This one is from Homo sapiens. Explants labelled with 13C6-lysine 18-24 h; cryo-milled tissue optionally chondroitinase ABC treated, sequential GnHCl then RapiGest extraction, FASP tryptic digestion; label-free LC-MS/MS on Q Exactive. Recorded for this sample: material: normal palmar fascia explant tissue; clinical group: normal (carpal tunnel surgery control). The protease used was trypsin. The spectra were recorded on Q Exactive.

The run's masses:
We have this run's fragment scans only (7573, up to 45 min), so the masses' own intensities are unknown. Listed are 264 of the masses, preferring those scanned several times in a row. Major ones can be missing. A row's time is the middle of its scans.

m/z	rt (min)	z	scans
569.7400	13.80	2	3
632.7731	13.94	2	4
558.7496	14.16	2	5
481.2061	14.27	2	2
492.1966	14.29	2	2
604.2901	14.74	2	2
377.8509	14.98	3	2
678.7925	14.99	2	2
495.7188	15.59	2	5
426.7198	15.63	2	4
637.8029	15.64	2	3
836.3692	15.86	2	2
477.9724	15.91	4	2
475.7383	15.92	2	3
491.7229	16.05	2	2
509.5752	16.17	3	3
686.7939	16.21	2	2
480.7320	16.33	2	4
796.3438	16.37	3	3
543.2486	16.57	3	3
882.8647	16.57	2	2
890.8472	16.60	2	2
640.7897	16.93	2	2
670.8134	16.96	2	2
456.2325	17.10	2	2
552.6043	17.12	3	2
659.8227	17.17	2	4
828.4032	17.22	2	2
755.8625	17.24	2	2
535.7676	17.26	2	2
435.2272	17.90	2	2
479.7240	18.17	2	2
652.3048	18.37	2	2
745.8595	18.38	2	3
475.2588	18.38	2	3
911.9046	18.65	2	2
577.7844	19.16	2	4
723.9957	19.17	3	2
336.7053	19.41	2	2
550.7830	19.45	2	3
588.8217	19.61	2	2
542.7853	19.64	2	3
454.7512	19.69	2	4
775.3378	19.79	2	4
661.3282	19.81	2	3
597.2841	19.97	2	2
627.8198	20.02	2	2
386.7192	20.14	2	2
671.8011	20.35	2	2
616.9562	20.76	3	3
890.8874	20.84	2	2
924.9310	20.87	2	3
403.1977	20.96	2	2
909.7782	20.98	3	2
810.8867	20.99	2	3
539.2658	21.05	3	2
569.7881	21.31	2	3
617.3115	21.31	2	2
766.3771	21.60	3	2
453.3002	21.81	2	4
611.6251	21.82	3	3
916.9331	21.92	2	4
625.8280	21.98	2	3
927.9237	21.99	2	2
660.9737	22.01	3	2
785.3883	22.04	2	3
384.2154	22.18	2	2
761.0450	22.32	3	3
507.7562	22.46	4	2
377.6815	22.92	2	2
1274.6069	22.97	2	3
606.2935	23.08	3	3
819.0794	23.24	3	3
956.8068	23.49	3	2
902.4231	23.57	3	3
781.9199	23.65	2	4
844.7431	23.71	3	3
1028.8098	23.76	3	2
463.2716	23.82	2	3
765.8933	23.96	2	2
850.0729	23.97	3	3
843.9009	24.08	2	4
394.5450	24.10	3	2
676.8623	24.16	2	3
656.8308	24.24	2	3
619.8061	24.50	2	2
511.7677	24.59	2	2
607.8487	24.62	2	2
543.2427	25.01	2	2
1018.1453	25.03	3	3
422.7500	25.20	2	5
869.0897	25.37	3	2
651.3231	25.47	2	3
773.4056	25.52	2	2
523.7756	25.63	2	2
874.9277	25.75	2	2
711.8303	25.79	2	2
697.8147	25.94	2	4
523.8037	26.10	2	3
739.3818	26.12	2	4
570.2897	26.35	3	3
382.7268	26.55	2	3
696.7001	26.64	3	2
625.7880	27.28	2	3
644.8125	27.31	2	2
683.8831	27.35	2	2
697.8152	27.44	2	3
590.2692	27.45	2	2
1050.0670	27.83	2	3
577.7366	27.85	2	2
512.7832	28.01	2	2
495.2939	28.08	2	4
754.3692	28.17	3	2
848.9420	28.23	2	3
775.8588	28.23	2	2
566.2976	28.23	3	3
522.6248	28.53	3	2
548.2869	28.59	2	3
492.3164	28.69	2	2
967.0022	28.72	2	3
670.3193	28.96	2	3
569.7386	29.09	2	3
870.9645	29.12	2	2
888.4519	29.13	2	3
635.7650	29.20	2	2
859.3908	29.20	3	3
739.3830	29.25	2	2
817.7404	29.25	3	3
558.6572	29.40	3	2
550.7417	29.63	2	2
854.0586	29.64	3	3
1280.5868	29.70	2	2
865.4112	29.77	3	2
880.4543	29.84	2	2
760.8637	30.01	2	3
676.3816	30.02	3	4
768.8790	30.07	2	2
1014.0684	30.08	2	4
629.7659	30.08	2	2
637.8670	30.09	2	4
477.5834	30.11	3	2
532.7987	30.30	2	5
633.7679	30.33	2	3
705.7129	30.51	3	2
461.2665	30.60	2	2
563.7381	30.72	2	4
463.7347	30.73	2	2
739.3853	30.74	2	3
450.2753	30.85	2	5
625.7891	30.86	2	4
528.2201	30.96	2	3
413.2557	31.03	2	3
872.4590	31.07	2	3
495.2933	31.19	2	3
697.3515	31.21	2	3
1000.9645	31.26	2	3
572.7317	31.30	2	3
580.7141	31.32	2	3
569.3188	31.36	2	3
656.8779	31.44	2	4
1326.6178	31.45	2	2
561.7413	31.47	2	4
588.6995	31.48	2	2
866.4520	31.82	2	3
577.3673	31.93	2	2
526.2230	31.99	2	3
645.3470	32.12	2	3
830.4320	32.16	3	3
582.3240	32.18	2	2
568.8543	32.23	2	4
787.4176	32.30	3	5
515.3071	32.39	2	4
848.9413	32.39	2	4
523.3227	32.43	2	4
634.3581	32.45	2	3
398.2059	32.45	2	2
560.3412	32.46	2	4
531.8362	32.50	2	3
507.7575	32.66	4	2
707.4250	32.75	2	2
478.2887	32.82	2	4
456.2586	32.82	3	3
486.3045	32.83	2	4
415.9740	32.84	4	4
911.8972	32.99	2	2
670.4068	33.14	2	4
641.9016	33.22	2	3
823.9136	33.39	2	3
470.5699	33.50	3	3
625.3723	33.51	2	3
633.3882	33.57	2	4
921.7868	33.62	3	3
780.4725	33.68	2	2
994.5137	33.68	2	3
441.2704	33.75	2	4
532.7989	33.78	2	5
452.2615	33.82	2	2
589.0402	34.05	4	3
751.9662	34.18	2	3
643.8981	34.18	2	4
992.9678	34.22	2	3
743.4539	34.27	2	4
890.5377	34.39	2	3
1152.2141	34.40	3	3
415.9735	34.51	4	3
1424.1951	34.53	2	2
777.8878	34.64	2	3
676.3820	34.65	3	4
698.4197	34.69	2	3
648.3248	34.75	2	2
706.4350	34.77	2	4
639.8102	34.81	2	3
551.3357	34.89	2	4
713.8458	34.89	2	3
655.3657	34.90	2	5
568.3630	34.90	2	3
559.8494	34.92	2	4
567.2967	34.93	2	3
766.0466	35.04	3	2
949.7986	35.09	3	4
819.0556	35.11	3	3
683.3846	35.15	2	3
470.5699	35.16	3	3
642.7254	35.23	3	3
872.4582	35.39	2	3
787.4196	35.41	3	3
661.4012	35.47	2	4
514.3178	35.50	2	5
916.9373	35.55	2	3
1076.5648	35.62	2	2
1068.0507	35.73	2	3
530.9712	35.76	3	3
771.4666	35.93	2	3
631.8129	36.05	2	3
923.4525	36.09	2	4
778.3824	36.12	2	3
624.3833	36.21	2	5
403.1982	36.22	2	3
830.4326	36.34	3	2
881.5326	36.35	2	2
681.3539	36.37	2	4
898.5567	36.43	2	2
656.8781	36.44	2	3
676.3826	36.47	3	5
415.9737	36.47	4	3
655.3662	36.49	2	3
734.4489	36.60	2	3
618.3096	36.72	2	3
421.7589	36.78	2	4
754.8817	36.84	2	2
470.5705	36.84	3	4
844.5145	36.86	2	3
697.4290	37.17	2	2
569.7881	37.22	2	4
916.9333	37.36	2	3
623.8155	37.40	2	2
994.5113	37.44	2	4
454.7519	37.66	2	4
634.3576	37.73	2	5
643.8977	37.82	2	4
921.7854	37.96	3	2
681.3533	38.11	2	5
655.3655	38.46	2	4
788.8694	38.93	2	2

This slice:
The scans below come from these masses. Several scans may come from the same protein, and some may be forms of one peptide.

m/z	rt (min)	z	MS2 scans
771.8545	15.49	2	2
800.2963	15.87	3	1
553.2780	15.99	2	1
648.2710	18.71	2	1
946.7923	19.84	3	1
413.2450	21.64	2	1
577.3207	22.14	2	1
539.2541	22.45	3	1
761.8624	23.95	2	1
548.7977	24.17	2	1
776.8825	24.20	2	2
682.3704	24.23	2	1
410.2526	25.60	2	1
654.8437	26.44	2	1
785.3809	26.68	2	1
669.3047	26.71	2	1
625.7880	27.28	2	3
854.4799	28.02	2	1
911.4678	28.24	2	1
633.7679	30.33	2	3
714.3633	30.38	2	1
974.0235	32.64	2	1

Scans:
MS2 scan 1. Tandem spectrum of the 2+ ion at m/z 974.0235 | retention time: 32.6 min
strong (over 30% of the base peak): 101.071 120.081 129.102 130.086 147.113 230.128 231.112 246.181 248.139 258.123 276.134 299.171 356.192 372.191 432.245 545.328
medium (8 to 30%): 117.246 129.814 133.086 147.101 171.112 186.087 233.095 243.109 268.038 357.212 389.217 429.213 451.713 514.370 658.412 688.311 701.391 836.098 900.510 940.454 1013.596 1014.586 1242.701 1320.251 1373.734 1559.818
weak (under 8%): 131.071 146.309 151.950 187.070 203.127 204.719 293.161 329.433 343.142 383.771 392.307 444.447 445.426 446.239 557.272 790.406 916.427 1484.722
Annotation: 147.113 is y1; 246.181 is y2; 432.245 is y4; 545.328 is y5; 658.412 is y6; 900.510 is y8; 1013.596 is y9; 1242.701 is y11; 1373.734 is y12; 276.134 is b2; 389.217 is b3; 446.239 is b4; 129.102 is y1-H2O; 130.086 is y1-NH3; 357.212 is y3-H2O; 258.123 is b2-H2O; 372.191 is b3-NH3; 429.213 is b4-NH3; 557.272 is b5-NH3; 688.311 is b6-NH3; 916.427 is b8-H2O; 101.071 is a1; 248.139 is a2; 171.112 is internal-LG; 186.087 is internal-GQ; 187.070 is internal-GE; 233.095 is internal-MT; 243.109 is internal-NQ; 299.171 is internal-LGQ; 356.192 is internal-QLN; 120.081 is imm F
Assignment: QFLGQMTQLNQLLGEVK [99%]
Source protein: Thrombospondin-4 (THBS4, P35443)

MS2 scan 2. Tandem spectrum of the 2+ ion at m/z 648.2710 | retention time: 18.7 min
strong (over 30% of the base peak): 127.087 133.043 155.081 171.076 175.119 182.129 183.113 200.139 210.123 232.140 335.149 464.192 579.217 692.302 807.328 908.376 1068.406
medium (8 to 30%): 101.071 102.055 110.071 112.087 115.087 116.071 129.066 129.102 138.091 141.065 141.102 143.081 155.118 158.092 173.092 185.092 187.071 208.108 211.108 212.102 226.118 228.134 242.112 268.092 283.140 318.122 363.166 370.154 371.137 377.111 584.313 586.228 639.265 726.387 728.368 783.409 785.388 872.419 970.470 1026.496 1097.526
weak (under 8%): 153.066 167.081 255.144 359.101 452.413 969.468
Annotation: 175.119 is y1; 335.149 is y2; 464.192 is y3; 579.217 is y4; 692.302 is y5; 807.328 is y6; 908.376 is y7; 1068.406 is y8; 228.134 is b2; 158.092 is y1-NH3; 318.122 is y2-NH3; 210.123 is b2-H2O; 211.108 is b2-NH3; 370.154 is b3-H2O; 371.137 is b3-NH3; 586.228 is b5-H2O; 101.071 is a1; 200.139 is a2; 639.265 is p-H2O²⁺; 359.101 is internal-C(cam)TD-H2O; 377.111 is internal-C(cam)TD; 102.055 is imm E; 112.087 is imm R-NH3; 133.043 is imm C(cam)
Assignment: QVC(cam)TDIDEC(cam)R [99%]
Source protein: Thrombospondin-4 (THBS4, P35443)

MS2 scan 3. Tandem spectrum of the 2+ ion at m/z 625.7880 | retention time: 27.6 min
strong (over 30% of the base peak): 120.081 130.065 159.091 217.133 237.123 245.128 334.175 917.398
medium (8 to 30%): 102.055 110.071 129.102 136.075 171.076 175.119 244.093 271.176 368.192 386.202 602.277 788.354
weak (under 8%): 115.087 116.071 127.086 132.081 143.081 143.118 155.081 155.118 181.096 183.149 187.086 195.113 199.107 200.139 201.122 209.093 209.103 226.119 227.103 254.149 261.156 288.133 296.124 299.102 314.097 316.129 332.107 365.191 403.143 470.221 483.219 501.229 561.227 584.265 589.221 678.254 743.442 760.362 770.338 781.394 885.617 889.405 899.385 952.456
Annotation: 237.123 is y2; 334.175 is y3; 200.139 is b2; 271.176 is b3; 386.202 is b4; 501.229 is b5; 602.277 is b6; 788.354 is b7; 917.398 is b8; 254.149 is b3-NH3; 368.192 is b4-H2O; 483.219 is b5-H2O; 584.265 is b6-H2O; 770.338 is b7-H2O; 899.385 is b8-H2O; 760.362 is a7; 889.405 is a8; 115.087 is internal-AA-CO; 143.081 is internal-AA; 199.107 is internal-EP-CO; 209.093 is internal-EP-H2O; 217.133 is internal-PF-CO; 227.103 is internal-EP; 245.128 is internal-PF; 288.133 is internal-TW; 314.097 is internal-DDT-H2O; 316.129 is internal-WE; 332.107 is internal-DDT; 403.143 is internal-ADDT; 102.055 is imm E; 120.081 is imm F; 159.091 is imm W
Assignment: KAADDTWEPFA [99%]
Source protein: Transthyretin (TTR, P02766)

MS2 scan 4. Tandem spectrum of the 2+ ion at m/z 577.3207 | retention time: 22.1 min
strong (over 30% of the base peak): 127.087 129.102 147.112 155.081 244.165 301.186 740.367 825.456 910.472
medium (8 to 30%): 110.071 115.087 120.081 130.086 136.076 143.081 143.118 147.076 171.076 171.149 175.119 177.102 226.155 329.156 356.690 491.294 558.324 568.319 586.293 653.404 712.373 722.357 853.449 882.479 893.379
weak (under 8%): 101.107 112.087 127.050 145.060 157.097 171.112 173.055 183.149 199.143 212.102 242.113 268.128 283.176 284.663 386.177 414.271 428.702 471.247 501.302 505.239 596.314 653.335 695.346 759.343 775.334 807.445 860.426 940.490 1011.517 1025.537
Annotation: 147.112 is y1; 244.165 is y2; 301.186 is y3; 414.271 is y4; 501.302 is y5; 558.324 is y6; 491.294 is y10²⁺; 173.055 is b2; 329.156 is b3; 386.177 is b4; 596.314 is b6; 653.335 is b7; 740.367 is b8; 853.449 is b9; 910.472 is b10; 129.102 is y1-H2O; 130.086 is y1-NH3; 226.155 is y2-H2O; 283.176 is y3-H2O; 722.357 is b8-H2O; 145.060 is a2; 712.373 is a8; 825.456 is a9; 882.479 is a10; 568.319 is p-H2O²⁺; 127.087 is internal-GP-CO; 143.118 is internal-IG-CO; 155.081 is internal-GP; 171.112 is internal-IG; 101.107 is imm K; 112.087 is imm R-NH3
Assignment: GDRGPIGSIGPK [99%]
Source protein: Collagen alpha-3(VI) chain (COL6A3, P12111)

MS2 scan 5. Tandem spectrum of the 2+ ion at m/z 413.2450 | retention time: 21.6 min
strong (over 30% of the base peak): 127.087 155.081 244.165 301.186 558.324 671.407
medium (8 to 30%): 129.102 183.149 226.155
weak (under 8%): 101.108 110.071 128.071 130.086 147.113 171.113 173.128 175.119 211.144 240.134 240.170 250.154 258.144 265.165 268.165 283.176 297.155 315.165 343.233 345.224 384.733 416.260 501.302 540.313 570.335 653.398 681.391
Against scan 4, the neutral mass is about 328.15 Da lighter. The peaks in common include scan 4's y1, y2, y3, y5 and y6. Moved by the same mass: scan 4's b6 to 268.165 (b3 here).
Annotation: 147.113 is y1; 244.165 is y2; 301.186 is y3; 501.302 is y5; 558.324 is y6; 671.407 is y7; 384.733 is y8²⁺; 155.081 is b2; 268.165 is b3; 129.102 is y1-H2O; 130.086 is y1-NH3; 226.155 is y2-H2O; 283.176 is y3-H2O; 540.313 is y6-H2O; 653.398 is y7-H2O; 250.154 is b3-H2O; 127.087 is a2; 240.170 is a3; 171.113 is internal-IG; 183.149 is internal-PI-CO; 211.144 is internal-PI; 240.134 is internal-IGS-H2O; 258.144 is internal-IGS; 315.165 is internal-GSIG; 101.108 is imm K
Assignment: GPIGSIGPK [99%]
Source protein: Collagen alpha-3(VI) chain (COL6A3, P12111)

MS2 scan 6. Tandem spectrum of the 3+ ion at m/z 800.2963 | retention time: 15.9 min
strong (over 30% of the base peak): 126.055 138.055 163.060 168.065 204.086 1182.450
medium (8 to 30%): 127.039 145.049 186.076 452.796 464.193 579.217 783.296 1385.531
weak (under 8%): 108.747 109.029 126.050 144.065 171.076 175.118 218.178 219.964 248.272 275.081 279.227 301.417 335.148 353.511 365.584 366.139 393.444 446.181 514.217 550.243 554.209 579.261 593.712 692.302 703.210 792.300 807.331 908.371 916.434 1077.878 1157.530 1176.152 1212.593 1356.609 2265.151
Annotation: 175.118 is y1; 335.148 is y2; 464.193 is y3; 579.217 is y4; 692.302 is y5; 807.331 is y6; 908.371 is y7; 275.081 is b2; 446.181 is y3-H2O; 138.055 is ox HexNAc fragment; 144.065 is ox HexNAc fragment; 168.065 is ox HexNAc-2H2O; 186.076 is ox HexNAc-H2O; 204.086 is ox HexNAc; 366.139 is ox HexHexNAc; 1182.450 is Y0; 1385.531 is Y1
Assignment: N(HexNAc2Hex5)C(cam)TDIDEC(cam)R [90%]
Source protein: Fibrillin-1 (FBN1, P35555) (or a close relative)

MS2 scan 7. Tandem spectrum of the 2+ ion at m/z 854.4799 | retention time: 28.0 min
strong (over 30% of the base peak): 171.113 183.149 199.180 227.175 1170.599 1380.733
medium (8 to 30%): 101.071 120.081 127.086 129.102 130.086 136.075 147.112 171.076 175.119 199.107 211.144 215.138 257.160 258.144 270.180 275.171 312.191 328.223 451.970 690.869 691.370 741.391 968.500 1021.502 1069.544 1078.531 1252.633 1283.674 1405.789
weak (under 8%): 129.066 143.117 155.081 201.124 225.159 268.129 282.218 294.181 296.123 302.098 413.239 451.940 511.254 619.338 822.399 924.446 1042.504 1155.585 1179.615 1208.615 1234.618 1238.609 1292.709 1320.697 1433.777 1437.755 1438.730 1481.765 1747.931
Annotation: 147.112 is y1; 275.171 is y2; 968.500 is y8; 1069.544 is y9; 1170.599 is y10; 1283.674 is y11; 1380.733 is y12; 690.869 is y12²⁺; 1481.765 is y13; 741.391 is y13²⁺; 227.175 is b2; 328.223 is b3; 1320.697 is b12; 1433.777 is b13; 129.102 is y1-H2O; 130.086 is y1-NH3; 257.160 is y2-H2O; 258.144 is y2-NH3; 199.180 is a2; 1292.709 is a12; 1405.789 is a13; 171.113 is internal-TP-CO; 183.149 is internal-PI-CO; 199.107 is internal-TP; 211.144 is internal-PI; 215.138 is internal-LT; 294.181 is internal-LTP-H2O; 312.191 is internal-LTP; 413.239 is internal-TPIT; 101.071 is imm Q; 691.370 is y12²⁺ M+1
Assignment: LLTPITTLTSEQIQK with a sodium ion in place of a proton (+21.982 Da); the site is not settled [90%]
Source protein: Collagen alpha-3(VI) chain (COL6A3, P12111)

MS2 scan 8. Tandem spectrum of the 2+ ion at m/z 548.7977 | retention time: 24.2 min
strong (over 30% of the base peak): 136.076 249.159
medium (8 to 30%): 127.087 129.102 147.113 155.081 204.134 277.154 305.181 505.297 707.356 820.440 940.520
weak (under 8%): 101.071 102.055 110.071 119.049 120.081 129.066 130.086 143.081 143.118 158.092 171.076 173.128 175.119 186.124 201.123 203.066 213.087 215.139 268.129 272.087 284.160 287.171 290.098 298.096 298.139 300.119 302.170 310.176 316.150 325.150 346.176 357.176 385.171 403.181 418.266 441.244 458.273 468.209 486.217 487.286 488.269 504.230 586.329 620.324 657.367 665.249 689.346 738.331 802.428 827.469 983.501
Annotation: 147.113 is y1; 204.134 is y2; 305.181 is y3; 418.266 is y4; 505.297 is y5; 620.324 is y6; 707.356 is y7; 820.440 is y8; 983.501 is y9; 277.154 is b2; 129.102 is y1-H2O; 130.086 is y1-NH3; 186.124 is y2-H2O; 287.171 is y3-H2O; 487.286 is y5-H2O; 488.269 is y5-NH3; 689.346 is y7-H2O; 802.428 is y8-H2O; 249.159 is a2; 173.128 is internal-LS-CO; 201.123 is internal-LS; 203.066 is internal-SD; 215.139 is internal-LT; 272.087 is internal-SDS-H2O; 284.160 is internal-SLT-H2O; 290.098 is internal-SDS; 298.139 is internal-LSD-H2O; 302.170 is internal-SLT; 316.150 is internal-LSD; 403.181 is internal-LSDS; 136.076 is imm Y
Assignment: IYLSDSLTGK [99%]
Source protein: Target of Nesh-SH3 (ABI3BP, Q7Z7G0)

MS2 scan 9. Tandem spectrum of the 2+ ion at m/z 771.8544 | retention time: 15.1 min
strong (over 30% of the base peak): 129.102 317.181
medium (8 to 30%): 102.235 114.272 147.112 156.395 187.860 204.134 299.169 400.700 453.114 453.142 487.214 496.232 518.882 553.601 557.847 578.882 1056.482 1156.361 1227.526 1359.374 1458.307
Annotation: 147.112 is y1; 204.134 is y2; 317.181 is y3; 487.214 is b5; 129.102 is y1-H2O; 299.169 is y3-H2O
Assignment: GDKGEP(ox)GGP(ox)GADGVP(ox)GK [35%] / something unlisted [65%]
Source protein: Collagen alpha-1(III) chain (COL3A1, P02461), if the peptide is right

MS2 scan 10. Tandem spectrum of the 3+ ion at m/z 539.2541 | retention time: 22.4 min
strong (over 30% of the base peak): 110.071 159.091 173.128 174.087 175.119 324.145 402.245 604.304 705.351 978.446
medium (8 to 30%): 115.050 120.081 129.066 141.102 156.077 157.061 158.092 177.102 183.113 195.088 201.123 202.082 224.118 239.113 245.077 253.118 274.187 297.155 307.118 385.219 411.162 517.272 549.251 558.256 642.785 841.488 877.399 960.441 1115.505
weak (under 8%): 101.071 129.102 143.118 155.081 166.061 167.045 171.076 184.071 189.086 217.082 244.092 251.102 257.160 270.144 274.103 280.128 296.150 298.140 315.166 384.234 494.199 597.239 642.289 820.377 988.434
Annotation: 175.119 is y1; 274.187 is y2; 402.245 is y3; 517.272 is y4; 604.304 is y5; 705.351 is y6; 820.377 is y7; 877.399 is y8; 978.446 is y9; 1115.505 is y10; 558.256 is y10²⁺; 202.082 is b2; 315.166 is b3; 158.092 is y1-NH3; 257.160 is y2-NH3; 384.234 is y3-H2O; 385.219 is y3-NH3; 960.441 is y9-H2O; 549.251 is y10-H2O²⁺; 642.289 is y11-H2O²⁺; 642.785 is y11-NH3²⁺; 184.071 is b2-H2O; 297.155 is b3-H2O; 298.140 is b3-NH3; 174.087 is a2; 171.076 is internal-TS-H2O; 173.128 is internal-SL-CO; 183.113 is internal-SL-H2O; 189.086 is internal-TS; 201.123 is internal-SL; 217.082 is internal-DT; 239.113 is internal-HT; 244.092 is internal-DQ; 274.103 is internal-TGD; 296.150 is internal-WH-CO; 324.145 is internal-WH; 411.162 is internal-HTGD; 101.071 is imm Q; 110.071 is imm H; 159.091 is imm W
Assignment: NSLWHTGDTSDQVR [99%]
Source protein: Thrombospondin-4 (THBS4, P35443)

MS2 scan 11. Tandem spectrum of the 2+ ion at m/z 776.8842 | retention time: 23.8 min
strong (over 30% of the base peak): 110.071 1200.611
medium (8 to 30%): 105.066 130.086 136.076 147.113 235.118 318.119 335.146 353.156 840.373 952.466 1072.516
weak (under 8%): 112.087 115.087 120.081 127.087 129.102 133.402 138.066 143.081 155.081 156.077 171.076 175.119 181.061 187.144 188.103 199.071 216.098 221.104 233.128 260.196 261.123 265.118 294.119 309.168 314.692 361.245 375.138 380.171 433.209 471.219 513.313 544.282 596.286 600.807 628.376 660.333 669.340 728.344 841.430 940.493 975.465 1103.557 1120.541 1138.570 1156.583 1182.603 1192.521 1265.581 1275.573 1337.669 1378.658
Annotation: 147.113 is y1; 260.196 is y2; 361.245 is y3; 728.344 is y6; 841.430 is y7; 940.493 is y8; 1103.557 is y9; 1200.611 is y10; 600.807 is y10²⁺; 1337.669 is y11; 669.340 is y11²⁺; 216.098 is b2; 353.156 is b3; 1192.521 is b10; 129.102 is y1-H2O; 130.086 is y1-NH3; 1182.603 is y10-H2O; 660.333 is y11-H2O²⁺; 199.071 is b2-NH3; 335.146 is b3-H2O; 188.103 is a2; 233.128 is internal-PY-CO; 235.118 is internal-HP; 261.123 is internal-PY; 110.071 is imm H; 136.076 is imm Y
Assignment: SQHPYVLTEDTLK with a sodium ion in place of a proton (+21.982 Da); the site is not settled [90%]
Source protein: Collagen alpha-3(VI) chain (COL6A3, P12111)

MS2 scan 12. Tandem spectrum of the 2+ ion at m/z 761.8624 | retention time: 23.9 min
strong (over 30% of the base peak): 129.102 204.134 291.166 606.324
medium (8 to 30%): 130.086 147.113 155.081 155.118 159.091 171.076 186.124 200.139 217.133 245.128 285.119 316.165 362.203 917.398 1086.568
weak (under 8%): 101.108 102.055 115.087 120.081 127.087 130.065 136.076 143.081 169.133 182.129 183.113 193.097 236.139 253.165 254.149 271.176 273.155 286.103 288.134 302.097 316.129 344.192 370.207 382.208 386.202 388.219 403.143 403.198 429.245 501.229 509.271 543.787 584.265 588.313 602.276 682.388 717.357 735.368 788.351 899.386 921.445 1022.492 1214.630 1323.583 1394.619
Compared with scan 3, the neutral mass is about 272.15 Da heavier. The peaks in common include that scan's b2, b3, b4, b5, b6, b7 and b8. Moved by the same mass: scan 3's y2 to 509.271 (y5 here), y3 to 606.324 (y6 here).
Annotation: 147.113 is y1; 204.134 is y2; 291.166 is y3; 362.203 is y4; 509.271 is y5; 606.324 is y6; 735.368 is y7; 921.445 is y8; 1022.492 is y9; 1323.583 is y12; 1394.619 is y13; 200.139 is b2; 271.176 is b3; 386.202 is b4; 501.229 is b5; 602.276 is b6; 788.351 is b7; 917.398 is b8; 129.102 is y1-H2O; 130.086 is y1-NH3; 186.124 is y2-H2O; 273.155 is y3-H2O; 344.192 is y4-H2O; 588.313 is y6-H2O; 717.357 is y7-H2O; 182.129 is b2-H2O; 183.113 is b2-NH3; 253.165 is b3-H2O; 254.149 is b3-NH3; 584.265 is b6-H2O; 899.386 is b8-H2O; 101.108 is a1; 115.087 is internal-AA-CO; 143.081 is internal-AA; 217.133 is internal-PF-CO; 245.128 is internal-PF; 288.134 is internal-TW; 302.097 is internal-ADD; 316.129 is internal-WE; 316.165 is internal-PFA; 403.143 is internal-ADDT; 403.198 is internal-PFAS; 102.055 is imm E; 120.081 is imm F; 159.091 is imm W
Assignment: KAADDTWEPFASGK [99%]
Source protein: Transthyretin (TTR, P02766)

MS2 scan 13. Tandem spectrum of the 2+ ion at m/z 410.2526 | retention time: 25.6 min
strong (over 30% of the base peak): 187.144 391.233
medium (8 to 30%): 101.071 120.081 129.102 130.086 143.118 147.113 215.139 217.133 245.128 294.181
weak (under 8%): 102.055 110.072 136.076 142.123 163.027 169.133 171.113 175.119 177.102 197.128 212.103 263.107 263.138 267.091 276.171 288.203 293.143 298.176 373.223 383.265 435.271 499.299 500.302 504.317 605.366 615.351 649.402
Annotation: 147.113 is y1; 294.181 is y2; 391.233 is y3; 504.317 is y4; 605.366 is y5; 215.139 is b2; 129.102 is y1-H2O; 130.086 is y1-NH3; 276.171 is y2-H2O; 373.223 is y3-H2O; 197.128 is b2-H2O; 298.176 is b3-H2O; 187.144 is a2; 217.133 is internal-PF-CO; 245.128 is internal-PF; 120.081 is imm F
Assignment: TLTIPFK [99%]
Source protein: Myocilin (MYOC, Q99972)

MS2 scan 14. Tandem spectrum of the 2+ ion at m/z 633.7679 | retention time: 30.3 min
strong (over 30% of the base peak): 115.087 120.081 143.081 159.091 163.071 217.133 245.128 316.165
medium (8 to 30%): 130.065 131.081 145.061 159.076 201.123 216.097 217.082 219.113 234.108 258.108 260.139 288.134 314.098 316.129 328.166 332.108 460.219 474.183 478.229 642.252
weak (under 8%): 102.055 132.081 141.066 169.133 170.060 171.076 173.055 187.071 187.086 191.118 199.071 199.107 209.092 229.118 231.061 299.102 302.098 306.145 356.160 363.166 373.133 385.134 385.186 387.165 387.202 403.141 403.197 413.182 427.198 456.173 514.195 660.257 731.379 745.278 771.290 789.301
Annotation: 163.071 is y2; 234.108 is y3; 478.229 is y5; 143.081 is b2; 258.108 is b3; 373.133 is b4; 474.183 is b5; 660.257 is b6; 789.301 is b7; 145.061 is y2-H2O; 216.097 is y3-H2O; 363.166 is y4-H2O; 460.219 is y5-H2O; 456.173 is b5-H2O; 642.252 is b6-H2O; 771.290 is b7-H2O; 115.087 is a2; 131.081 is internal-AS-CO; 141.066 is internal-AS-H2O; 159.076 is internal-AS; 187.071 is internal-AD; 191.118 is internal-FA-CO; 199.071 is internal-DT-H2O; 217.082 is internal-DT; 217.133 is internal-PF-CO; 219.113 is internal-FA; 231.061 is internal-DD; 245.128 is internal-PF; 260.139 is internal-TW-CO; 288.134 is internal-TW; 302.098 is internal-ADD; 306.145 is internal-FAS; 314.098 is internal-DDT-H2O; 316.129 is internal-WE; 316.165 is internal-PFA; 332.108 is internal-DDT; 403.197 is internal-PFAS; 413.182 is internal-WEP; 102.055 is imm E; 120.081 is imm F; 159.091 is imm W
Assignment: AADDTWEPFASG [99%]
Source protein: Transthyretin (TTR, P02766)

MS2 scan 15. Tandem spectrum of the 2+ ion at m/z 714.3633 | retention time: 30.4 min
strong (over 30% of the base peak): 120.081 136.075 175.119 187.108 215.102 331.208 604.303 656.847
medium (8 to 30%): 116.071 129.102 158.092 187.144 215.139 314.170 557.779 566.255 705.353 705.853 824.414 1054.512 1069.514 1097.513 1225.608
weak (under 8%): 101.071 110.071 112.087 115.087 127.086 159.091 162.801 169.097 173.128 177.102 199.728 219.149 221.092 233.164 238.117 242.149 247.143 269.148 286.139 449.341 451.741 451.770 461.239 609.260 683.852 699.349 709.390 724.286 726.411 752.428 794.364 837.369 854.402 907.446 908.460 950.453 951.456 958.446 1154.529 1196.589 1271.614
Annotation: 175.119 is y1; 331.208 is y3; 604.303 is y6; 854.402 is y8; 557.779 is y10²⁺; 656.847 is y12²⁺; 215.102 is b2; 314.170 is b3; 461.239 is b4; 824.414 is b7; 1097.513 is b10; 1154.529 is b11; 158.092 is y1-NH3; 724.286 is y7-NH3; 837.369 is y8-NH3; 1196.589 is y11-NH3; 950.453 is b9-H2O; 187.108 is a2; 1069.514 is a10; 705.353 is p-H2O²⁺; 705.853 is p-NH3²⁺; 219.149 is internal-VF-CO; 247.143 is internal-VF; 286.139 is internal-EGV; 112.087 is imm R-NH3; 120.081 is imm F; 951.456 is b9-H2O M+1
Assignment: DVVFLLDGSEGVR plus a sodium ion in place of a proton (+21.982 Da), site not determined [90%]
Source protein: Collagen alpha-3(VI) chain (COL6A3, P12111)

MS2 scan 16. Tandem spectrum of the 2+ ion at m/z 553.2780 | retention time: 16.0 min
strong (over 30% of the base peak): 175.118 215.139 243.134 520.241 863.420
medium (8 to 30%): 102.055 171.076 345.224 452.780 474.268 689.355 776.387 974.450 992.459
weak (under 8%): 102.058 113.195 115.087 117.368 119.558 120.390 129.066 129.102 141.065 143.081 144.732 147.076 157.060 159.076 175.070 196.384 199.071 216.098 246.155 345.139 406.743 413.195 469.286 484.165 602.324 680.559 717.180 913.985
Annotation: 175.118 is y1; 246.155 is y2; 345.224 is y3; 474.268 is y4; 602.324 is y5; 689.355 is y6; 776.387 is y7; 863.420 is y8; 992.459 is y9; 243.134 is b2; 974.450 is y9-H2O; 215.139 is a2; 147.076 is internal-SS-CO; 157.060 is internal-SS-H2O; 175.070 is internal-SS; 216.098 is internal-SQ; 345.139 is internal-SQE; 102.055 is imm E
Assignment: LESSSQEVAR [99%]
Source protein: Myocilin (MYOC, Q99972)

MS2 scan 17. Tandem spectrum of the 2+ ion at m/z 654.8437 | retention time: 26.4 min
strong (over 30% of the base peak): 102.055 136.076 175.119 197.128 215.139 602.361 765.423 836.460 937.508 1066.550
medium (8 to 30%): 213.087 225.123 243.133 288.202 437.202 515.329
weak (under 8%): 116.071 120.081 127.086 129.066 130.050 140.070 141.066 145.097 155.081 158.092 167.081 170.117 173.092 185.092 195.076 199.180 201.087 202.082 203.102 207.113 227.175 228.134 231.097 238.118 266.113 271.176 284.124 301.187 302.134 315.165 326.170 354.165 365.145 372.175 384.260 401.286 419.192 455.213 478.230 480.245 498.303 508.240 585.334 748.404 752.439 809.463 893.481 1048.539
Annotation: 175.119 is y1; 288.202 is y2; 401.286 is y3; 515.329 is y4; 602.361 is y5; 765.423 is y6; 836.460 is y7; 937.508 is y8; 1066.550 is y9; 243.133 is b2; 372.175 is b3; 158.092 is y1-NH3; 271.176 is y2-NH3; 384.260 is y3-NH3; 498.303 is y4-NH3; 585.334 is y5-NH3; 748.404 is y6-NH3; 1048.539 is y9-H2O; 225.123 is b2-H2O; 354.165 is b3-H2O; 455.213 is b4-H2O; 102.055 is a1; 215.139 is a2; 145.097 is internal-TA-CO; 155.081 is internal-TA-H2O; 173.092 is internal-TA; 199.180 is internal-LL-CO; 202.082 is internal-SN; 203.102 is internal-ET-CO; 213.087 is internal-ET-H2O; 227.175 is internal-LL; 228.134 is internal-NL; 231.097 is internal-ET; 284.124 is internal-ETA-H2O; 302.134 is internal-ETA; 315.165 is internal-SNL; 365.145 is internal-YSN; 478.230 is internal-YSNL; 136.076 is imm Y
Assignment: ELETAYSNLLR [99%]
Source protein: Myocilin (MYOC, Q99972)

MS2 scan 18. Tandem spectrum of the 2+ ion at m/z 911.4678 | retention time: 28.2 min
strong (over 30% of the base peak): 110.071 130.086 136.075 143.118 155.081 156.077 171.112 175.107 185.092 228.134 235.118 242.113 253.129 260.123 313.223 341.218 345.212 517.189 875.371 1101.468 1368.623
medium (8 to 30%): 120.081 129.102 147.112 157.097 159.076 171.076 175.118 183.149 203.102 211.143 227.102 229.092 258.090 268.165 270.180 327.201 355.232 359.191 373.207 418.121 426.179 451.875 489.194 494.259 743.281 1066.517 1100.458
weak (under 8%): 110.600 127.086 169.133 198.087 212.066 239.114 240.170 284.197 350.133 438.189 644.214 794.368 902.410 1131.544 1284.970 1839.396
Annotation: 147.112 is y1; 359.191 is y3; 875.371 is y7; 1101.468 is y9; 1368.623 is y12; 171.112 is b2; 228.134 is b3; 341.218 is b4; 129.102 is y1-H2O; 130.086 is y1-NH3; 143.118 is a2; 313.223 is a4; 268.165 is internal-IPG; 270.180 is internal-VGI; 284.197 is internal-GII; 418.121 is internal-PC(cam)C(cam); 494.259 is internal-PGIPE; 517.189 is internal-PC(cam)C(cam)V; 644.214 is internal-PEPC(cam)C(cam); 743.281 is internal-PEPC(cam)C(cam)V
Assignment: AVGIIPGIPEPC(cam)C(cam)VPDK [99%]
Source protein: Growth/differentiation factor 10 (GDF10, P55107)

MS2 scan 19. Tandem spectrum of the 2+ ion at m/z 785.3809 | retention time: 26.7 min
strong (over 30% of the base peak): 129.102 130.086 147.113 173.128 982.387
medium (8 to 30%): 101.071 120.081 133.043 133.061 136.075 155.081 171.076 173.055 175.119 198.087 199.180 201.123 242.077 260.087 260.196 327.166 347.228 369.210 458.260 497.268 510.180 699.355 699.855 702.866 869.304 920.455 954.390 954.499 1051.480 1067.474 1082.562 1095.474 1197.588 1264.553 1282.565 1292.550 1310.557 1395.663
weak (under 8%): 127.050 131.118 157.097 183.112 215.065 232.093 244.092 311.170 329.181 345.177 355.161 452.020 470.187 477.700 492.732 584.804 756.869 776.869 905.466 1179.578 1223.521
Annotation: 147.113 is y1; 260.196 is y2; 347.228 is y3; 1197.588 is y10; 699.355 is y12²⁺; 756.869 is y13²⁺; 173.055 is b2; 260.087 is b3; 510.180 is b5; 869.304 is b8; 982.387 is b9; 1095.474 is b10; 1223.521 is b11; 1310.557 is b12; 129.102 is y1-H2O; 130.086 is y1-NH3; 458.260 is y4-NH3; 1179.578 is y10-H2O; 242.077 is b3-H2O; 355.161 is b4-H2O; 1292.550 is b12-H2O; 232.093 is a3; 954.390 is a9; 1067.474 is a10; 1282.565 is a12; 776.869 is p-NH3²⁺; 173.128 is internal-SI-CO; 183.112 is internal-SI-H2O; 201.123 is internal-SI; 311.170 is internal-IQS-H2O; 329.181 is internal-IQS; 101.071 is imm Q; 133.043 is imm C(cam); 699.855 is y12²⁺ M+1
Assignment: GDSIDQC(cam)ALIQSIK + a sodium ion in place of a proton (+21.982 Da) (site open) [90%]
Source protein: Collagen alpha-3(VI) chain (COL6A3, P12111)

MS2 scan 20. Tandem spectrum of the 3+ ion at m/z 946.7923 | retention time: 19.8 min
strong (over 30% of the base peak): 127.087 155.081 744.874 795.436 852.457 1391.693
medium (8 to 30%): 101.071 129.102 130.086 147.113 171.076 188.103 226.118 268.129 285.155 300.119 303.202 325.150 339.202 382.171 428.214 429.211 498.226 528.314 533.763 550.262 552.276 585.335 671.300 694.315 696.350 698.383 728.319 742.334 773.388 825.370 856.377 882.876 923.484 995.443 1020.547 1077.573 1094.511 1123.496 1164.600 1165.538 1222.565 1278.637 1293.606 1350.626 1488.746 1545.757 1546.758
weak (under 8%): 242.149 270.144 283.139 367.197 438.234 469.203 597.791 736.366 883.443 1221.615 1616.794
Annotation: 147.113 is y1; 303.202 is y3; 528.314 is y5; 585.335 is y6; 698.383 is y7; 795.436 is y8; 852.457 is y9; 923.484 is y10; 1020.547 is y11; 1077.573 is y12; 1164.600 is y13; 1221.615 is y14; 1278.637 is y15; 1391.693 is y16; 696.350 is y16²⁺; 1488.746 is y17; 744.874 is y17²⁺; 1545.757 is y18; 773.388 is y18²⁺; 1616.794 is y19; 742.334 is b8; 856.377 is b10; 1123.496 is b13; 1222.565 is b14; 1293.606 is b15; 1350.626 is b16; 129.102 is y1-H2O; 130.086 is y1-NH3; 736.366 is y17-NH3²⁺; 101.071 is a2; 127.087 is internal-GP-CO; 155.081 is internal-GP; 171.076 is internal-P(ox)G; 226.118 is internal-PQ; 268.129 is internal-GPP(ox); 270.144 is internal-P(ox)GV; 283.139 is internal-GPQ; 285.155 is internal-QGV; 300.119 is internal-P(ox)GE; 325.150 is internal-GGPP(ox); 367.197 is internal-PP(ox)GV; 428.214 is internal-P(ox)GEK; 438.234 is internal-PP(ox)GVA; 469.203 is internal-PP(ox)GGSG; 550.262 is internal-PP(ox)GPQG; 552.276 is internal-P(ox)GPQGV; 1546.758 is y18 M+1
Assignment: GAP(ox)GEKGEGGPP(ox)GVAGPP(ox)GGSGPAGPP(ox)GPQGVK [55%] / something unlisted [45%]
Source protein: Collagen alpha-1(III) chain (COL3A1, P02461), if the peptide is right

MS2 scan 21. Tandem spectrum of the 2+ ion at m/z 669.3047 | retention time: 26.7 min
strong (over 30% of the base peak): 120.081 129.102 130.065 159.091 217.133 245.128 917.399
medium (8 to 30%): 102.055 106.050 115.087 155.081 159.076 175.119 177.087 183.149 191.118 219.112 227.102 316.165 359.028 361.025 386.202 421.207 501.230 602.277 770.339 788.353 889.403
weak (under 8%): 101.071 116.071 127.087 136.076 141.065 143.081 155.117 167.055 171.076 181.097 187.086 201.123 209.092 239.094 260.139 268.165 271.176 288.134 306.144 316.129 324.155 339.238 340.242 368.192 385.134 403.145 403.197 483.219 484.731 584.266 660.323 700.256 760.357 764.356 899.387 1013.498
Against scan 3, this peptide measures about 87.03 Da heavier. The peaks in common include that scan's b3, b4, b5, b6, b7 and b8. Shifted by that mass: that scan's y2 to 324.155 (y3 here), y3 to 421.207 (y4 here).
Annotation: 106.050 is y1; 177.087 is y2; 324.155 is y3; 421.207 is y4; 271.176 is b3; 386.202 is b4; 501.230 is b5; 602.277 is b6; 788.353 is b7; 917.399 is b8; 159.076 is y2-H2O; 306.144 is y3-H2O; 403.197 is y4-H2O; 368.192 is b4-H2O; 483.219 is b5-H2O; 584.266 is b6-H2O; 770.339 is b7-H2O; 899.387 is b8-H2O; 760.357 is a7; 889.403 is a8; 316.165 is internal-PFA; 403.145 is internal-ADDT; 102.055 is imm E; 120.081 is imm F; 159.091 is imm W
Assignment: KAADDTWEPFAS [99%]
Source protein: Transthyretin (TTR, P02766)

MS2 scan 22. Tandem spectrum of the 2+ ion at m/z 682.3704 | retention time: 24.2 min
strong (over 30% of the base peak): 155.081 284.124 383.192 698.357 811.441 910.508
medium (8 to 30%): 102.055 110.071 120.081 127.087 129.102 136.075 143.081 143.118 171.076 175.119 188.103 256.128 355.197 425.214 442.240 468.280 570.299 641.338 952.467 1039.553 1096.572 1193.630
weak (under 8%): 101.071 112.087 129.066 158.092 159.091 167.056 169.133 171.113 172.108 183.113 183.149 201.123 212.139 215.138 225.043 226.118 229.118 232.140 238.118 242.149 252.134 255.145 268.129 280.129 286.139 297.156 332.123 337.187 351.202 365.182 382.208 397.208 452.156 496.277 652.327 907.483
Annotation: 175.119 is y1; 442.240 is y4; 570.299 is y5; 641.338 is y6; 698.357 is y7; 811.441 is y8; 910.508 is y9; 1039.553 is y10; 1096.572 is y11; 1193.630 is y12; 171.113 is b2; 158.092 is y1-NH3; 255.145 is y2-NH3; 425.214 is y4-NH3; 143.118 is a2; 127.087 is internal-PG-CO; 129.066 is internal-GA; 143.081 is internal-P(ox)G-CO; 155.081 is internal-PG; 171.076 is internal-P(ox)G; 201.123 is internal-EV-CO; 229.118 is internal-EV; 242.149 is internal-LGA; 268.129 is internal-P(ox)GP; 284.124 is internal-PGE; 286.139 is internal-GEV; 383.192 is internal-PGEV; 397.208 is internal-LPGE; 496.277 is internal-PGEVL; 101.071 is imm Q; 102.055 is imm E; 112.087 is imm R-NH3
Assignment: GLPGEVLGAQP(ox)GPR [75%] / something unlisted [25%]
Source protein: Collagen alpha-2(IV) chain (COL4A2, P08572), if the peptide is right

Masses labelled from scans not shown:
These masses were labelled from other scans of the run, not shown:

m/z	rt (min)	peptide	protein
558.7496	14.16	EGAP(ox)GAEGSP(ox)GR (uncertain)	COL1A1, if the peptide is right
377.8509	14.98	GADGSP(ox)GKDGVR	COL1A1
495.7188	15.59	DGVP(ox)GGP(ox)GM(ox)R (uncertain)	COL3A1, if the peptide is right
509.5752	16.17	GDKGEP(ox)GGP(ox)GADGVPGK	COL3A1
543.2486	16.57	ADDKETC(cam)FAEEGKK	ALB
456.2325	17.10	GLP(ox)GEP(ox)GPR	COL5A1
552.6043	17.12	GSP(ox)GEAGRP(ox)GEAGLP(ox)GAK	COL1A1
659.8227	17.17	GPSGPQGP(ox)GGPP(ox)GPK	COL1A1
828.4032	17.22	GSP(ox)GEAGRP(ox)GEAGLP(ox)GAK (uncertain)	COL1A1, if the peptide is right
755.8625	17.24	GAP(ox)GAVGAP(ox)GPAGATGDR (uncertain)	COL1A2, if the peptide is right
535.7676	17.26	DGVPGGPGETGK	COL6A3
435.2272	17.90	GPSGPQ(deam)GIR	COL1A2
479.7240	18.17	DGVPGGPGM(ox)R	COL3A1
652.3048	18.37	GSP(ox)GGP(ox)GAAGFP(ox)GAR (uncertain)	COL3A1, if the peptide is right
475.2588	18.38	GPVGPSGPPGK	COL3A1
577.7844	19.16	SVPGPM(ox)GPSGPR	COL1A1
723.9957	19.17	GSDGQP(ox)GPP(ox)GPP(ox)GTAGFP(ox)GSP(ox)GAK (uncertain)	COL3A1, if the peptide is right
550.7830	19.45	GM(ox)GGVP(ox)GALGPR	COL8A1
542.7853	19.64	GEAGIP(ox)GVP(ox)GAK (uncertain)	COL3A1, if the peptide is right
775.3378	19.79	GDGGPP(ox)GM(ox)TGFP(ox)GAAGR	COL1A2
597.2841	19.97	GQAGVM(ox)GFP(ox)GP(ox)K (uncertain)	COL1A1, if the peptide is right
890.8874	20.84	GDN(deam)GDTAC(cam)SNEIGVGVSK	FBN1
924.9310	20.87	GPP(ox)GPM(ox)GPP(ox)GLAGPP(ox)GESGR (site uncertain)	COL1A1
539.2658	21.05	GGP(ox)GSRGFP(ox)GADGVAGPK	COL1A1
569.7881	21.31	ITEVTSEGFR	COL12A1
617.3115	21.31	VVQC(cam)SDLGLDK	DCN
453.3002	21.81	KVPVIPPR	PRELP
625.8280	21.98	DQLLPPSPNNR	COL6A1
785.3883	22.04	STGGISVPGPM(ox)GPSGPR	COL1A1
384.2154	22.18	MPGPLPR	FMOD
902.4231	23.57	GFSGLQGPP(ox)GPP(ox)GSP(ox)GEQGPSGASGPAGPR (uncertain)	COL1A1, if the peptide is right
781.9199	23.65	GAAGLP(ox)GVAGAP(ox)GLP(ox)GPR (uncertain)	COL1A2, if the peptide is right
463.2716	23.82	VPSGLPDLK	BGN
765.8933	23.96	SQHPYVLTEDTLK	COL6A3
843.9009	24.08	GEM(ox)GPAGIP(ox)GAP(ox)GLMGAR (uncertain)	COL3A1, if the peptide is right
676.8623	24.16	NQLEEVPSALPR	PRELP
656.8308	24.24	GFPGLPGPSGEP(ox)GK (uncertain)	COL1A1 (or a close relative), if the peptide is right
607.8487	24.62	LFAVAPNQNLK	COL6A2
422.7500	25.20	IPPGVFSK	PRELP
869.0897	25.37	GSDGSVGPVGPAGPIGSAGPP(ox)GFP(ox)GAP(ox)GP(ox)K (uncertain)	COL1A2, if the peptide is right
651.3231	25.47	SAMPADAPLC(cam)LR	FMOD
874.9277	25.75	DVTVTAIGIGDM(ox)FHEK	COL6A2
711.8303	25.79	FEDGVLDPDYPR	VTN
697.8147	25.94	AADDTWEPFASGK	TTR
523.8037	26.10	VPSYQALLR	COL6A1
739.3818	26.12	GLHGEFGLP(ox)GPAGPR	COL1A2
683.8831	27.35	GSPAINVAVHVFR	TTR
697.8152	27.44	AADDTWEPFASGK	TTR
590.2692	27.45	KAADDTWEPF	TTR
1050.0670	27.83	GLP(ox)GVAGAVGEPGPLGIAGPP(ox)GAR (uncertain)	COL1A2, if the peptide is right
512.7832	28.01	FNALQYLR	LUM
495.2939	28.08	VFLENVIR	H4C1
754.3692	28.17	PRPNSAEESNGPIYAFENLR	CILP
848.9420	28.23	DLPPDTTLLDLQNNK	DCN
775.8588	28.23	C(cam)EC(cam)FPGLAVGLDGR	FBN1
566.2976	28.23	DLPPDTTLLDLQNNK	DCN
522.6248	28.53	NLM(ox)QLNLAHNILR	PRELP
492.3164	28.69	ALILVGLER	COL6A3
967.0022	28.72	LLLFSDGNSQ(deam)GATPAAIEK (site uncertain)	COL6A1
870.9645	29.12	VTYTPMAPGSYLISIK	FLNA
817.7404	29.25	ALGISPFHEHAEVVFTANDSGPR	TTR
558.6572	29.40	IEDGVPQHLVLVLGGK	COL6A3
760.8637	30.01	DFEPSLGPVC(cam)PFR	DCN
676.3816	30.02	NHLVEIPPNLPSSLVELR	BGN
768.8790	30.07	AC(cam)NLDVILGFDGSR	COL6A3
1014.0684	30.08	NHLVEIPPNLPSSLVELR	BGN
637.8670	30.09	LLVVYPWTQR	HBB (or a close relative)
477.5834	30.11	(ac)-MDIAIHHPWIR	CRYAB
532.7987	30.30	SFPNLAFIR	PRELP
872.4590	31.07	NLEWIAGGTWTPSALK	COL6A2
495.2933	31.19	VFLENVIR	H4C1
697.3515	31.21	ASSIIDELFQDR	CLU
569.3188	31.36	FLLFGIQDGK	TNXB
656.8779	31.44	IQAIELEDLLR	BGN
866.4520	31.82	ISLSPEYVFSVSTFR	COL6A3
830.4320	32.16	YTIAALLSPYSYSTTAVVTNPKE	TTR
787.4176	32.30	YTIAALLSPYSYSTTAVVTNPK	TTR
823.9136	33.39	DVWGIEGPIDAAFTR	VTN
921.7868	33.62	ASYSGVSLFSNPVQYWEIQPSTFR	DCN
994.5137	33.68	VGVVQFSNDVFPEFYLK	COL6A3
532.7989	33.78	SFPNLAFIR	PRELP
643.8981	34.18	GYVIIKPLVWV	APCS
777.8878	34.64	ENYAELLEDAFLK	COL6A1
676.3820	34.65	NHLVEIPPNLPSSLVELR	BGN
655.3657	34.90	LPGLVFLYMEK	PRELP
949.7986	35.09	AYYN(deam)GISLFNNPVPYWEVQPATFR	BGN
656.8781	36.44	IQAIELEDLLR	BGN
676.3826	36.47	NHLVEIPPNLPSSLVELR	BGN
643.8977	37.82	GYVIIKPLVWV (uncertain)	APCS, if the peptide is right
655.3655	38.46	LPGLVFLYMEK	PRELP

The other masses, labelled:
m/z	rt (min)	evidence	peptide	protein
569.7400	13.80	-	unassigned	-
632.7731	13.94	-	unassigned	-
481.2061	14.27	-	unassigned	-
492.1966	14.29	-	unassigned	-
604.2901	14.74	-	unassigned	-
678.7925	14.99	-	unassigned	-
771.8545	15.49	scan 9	GDKGEP(ox)GGP(ox)GADGVP(ox)GK (only a guess)	COL3A1, if the peptide is right
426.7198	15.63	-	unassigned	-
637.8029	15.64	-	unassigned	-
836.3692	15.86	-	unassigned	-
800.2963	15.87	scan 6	N(HexNAc2Hex5)C(cam)TDIDEC(cam)R	FBN1 (or a close relative)
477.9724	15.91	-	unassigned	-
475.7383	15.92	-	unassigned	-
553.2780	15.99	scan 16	LESSSQEVAR	MYOC
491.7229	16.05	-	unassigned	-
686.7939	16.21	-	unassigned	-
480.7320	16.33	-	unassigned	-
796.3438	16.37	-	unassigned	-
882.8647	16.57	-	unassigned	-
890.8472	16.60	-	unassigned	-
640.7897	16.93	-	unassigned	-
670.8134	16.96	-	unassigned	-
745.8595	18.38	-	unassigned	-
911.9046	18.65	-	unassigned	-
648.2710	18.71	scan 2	QVC(cam)TDIDEC(cam)R	THBS4
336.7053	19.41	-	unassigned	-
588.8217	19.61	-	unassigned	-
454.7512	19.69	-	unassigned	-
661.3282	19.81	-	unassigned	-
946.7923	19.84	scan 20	GAP(ox)GEKGEGGPP(ox)GVAGPP(ox)GGSGPAGPP(ox)GPQGVK (uncertain)	COL3A1, if the peptide is right
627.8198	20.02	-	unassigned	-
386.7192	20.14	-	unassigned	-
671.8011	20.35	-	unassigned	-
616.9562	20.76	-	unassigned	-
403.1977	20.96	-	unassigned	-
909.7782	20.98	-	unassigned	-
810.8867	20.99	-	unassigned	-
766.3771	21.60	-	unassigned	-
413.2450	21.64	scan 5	GPIGSIGPK	COL6A3
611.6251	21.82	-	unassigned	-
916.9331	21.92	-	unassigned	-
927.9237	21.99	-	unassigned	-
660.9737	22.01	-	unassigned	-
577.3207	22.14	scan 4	GDRGPIGSIGPK	COL6A3
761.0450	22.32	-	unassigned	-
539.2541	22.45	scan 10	NSLWHTGDTSDQVR	THBS4
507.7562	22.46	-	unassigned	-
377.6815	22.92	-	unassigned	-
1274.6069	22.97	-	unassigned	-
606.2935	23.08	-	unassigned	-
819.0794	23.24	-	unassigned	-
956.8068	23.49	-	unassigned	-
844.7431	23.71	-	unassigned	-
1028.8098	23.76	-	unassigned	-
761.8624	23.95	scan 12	KAADDTWEPFASGK	TTR
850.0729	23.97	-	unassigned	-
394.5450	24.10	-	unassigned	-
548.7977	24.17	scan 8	IYLSDSLTGK	ABI3BP
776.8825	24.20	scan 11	SQHPYVLTEDTLK + a sodium ion in place of a proton (+21.982 Da) (site open)	COL6A3
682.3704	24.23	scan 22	GLPGEVLGAQP(ox)GPR (uncertain)	COL4A2, if the peptide is right
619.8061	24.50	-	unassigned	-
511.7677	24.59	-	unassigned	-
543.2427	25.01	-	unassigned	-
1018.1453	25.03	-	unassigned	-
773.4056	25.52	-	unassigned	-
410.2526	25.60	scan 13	TLTIPFK	MYOC
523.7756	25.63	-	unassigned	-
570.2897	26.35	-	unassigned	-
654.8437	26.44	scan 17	ELETAYSNLLR	MYOC
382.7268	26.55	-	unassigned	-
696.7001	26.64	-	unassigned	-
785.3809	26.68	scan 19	GDSIDQC(cam)ALIQSIK + a sodium ion in place of a proton (+21.982 Da) (site open)	COL6A3
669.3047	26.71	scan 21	KAADDTWEPFAS	TTR
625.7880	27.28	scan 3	KAADDTWEPFA	TTR
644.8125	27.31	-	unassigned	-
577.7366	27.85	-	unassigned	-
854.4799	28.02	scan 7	LLTPITTLTSEQIQK plus a sodium ion in place of a proton (+21.982 Da), site not determined	COL6A3
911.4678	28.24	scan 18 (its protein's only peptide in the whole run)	AVGIIPGIPEPC(cam)C(cam)VPDK	GDF10 (rests on one peptide)
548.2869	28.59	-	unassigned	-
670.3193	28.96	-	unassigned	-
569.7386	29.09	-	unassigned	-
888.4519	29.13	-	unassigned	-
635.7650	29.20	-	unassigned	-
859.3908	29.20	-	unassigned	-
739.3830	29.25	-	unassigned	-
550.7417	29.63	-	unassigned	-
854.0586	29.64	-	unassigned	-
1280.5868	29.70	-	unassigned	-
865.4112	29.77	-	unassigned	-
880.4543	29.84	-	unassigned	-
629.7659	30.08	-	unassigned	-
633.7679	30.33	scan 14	AADDTWEPFASG	TTR
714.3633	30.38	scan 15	DVVFLLDGSEGVR plus a sodium ion in place of a proton (+21.982 Da), site not determined	COL6A3
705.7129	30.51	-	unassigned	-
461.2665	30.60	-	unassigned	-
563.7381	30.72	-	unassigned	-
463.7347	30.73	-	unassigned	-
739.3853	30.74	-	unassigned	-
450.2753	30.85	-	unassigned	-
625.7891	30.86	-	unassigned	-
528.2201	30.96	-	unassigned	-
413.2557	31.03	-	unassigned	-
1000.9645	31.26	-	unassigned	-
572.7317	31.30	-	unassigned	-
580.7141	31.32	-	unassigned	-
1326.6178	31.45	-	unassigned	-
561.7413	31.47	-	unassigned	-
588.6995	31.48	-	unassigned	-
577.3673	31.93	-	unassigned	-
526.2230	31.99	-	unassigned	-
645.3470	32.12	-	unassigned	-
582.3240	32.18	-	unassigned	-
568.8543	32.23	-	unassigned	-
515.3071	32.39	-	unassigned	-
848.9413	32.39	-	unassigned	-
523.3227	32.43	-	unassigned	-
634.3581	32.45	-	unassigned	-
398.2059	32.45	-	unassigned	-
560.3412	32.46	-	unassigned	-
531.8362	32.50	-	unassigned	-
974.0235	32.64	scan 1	QFLGQMTQLNQLLGEVK	THBS4
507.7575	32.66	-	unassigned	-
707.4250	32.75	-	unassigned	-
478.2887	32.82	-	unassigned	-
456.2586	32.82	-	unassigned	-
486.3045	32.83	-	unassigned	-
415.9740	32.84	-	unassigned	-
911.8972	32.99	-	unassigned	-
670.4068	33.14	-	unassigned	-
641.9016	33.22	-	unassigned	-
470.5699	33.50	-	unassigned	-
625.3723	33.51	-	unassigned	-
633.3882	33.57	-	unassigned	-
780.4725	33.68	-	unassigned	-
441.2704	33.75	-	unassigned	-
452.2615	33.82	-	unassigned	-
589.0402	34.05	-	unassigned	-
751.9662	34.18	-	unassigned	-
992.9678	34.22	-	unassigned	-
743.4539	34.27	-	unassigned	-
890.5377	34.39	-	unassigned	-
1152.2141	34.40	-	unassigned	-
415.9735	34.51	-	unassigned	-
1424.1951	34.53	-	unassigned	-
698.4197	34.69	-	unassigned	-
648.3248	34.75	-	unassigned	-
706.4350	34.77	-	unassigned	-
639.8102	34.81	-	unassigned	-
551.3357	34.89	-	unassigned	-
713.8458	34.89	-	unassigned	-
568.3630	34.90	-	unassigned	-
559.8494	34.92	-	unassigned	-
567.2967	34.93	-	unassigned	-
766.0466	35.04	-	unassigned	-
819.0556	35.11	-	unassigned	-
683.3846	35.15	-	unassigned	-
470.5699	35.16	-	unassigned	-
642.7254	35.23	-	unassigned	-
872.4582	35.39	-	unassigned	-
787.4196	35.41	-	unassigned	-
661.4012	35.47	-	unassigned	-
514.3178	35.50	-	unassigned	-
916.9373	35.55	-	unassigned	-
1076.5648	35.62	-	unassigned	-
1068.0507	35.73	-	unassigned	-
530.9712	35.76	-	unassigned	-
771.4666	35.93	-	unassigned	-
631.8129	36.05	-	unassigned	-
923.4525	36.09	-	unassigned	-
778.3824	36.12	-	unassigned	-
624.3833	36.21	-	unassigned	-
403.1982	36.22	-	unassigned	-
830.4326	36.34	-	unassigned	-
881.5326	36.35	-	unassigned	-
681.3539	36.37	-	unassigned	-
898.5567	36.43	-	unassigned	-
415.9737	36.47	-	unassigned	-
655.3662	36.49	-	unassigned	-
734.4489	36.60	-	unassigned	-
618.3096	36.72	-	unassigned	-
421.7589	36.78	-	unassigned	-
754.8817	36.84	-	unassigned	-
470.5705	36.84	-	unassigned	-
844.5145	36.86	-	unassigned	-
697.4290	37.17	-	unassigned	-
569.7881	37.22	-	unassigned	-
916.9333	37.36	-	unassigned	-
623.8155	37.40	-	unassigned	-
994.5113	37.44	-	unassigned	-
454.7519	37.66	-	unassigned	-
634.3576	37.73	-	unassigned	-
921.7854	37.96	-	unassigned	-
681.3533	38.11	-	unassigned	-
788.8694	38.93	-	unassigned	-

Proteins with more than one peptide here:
- Scans 1, 2 and 10: 3 peptides of Thrombospondin-4 (THBS4, P35443). These scans cover residues 222-238, 375-384 and 851-864 of its 961 residues.
- Scans 3, 12, 14 and 21: 4 peptides of Transthyretin (TTR, P02766). These scans cover residues 55-68 of its 147 residues.
- Scans 4, 5, 7, 11, 15 and 19: 6 peptides of Collagen alpha-3(VI) chain (COL6A3, P12111). These scans cover residues 1029-1041, 1404-1418, 1919-1931, 2041-2052 and 2371-2384 of its 3177 residues.
- Scans 13, 16 and 17: 3 peptides of Myocilin (MYOC, Q99972). These scans cover residues 137-147, 170-179 and 462-468 of its 504 residues.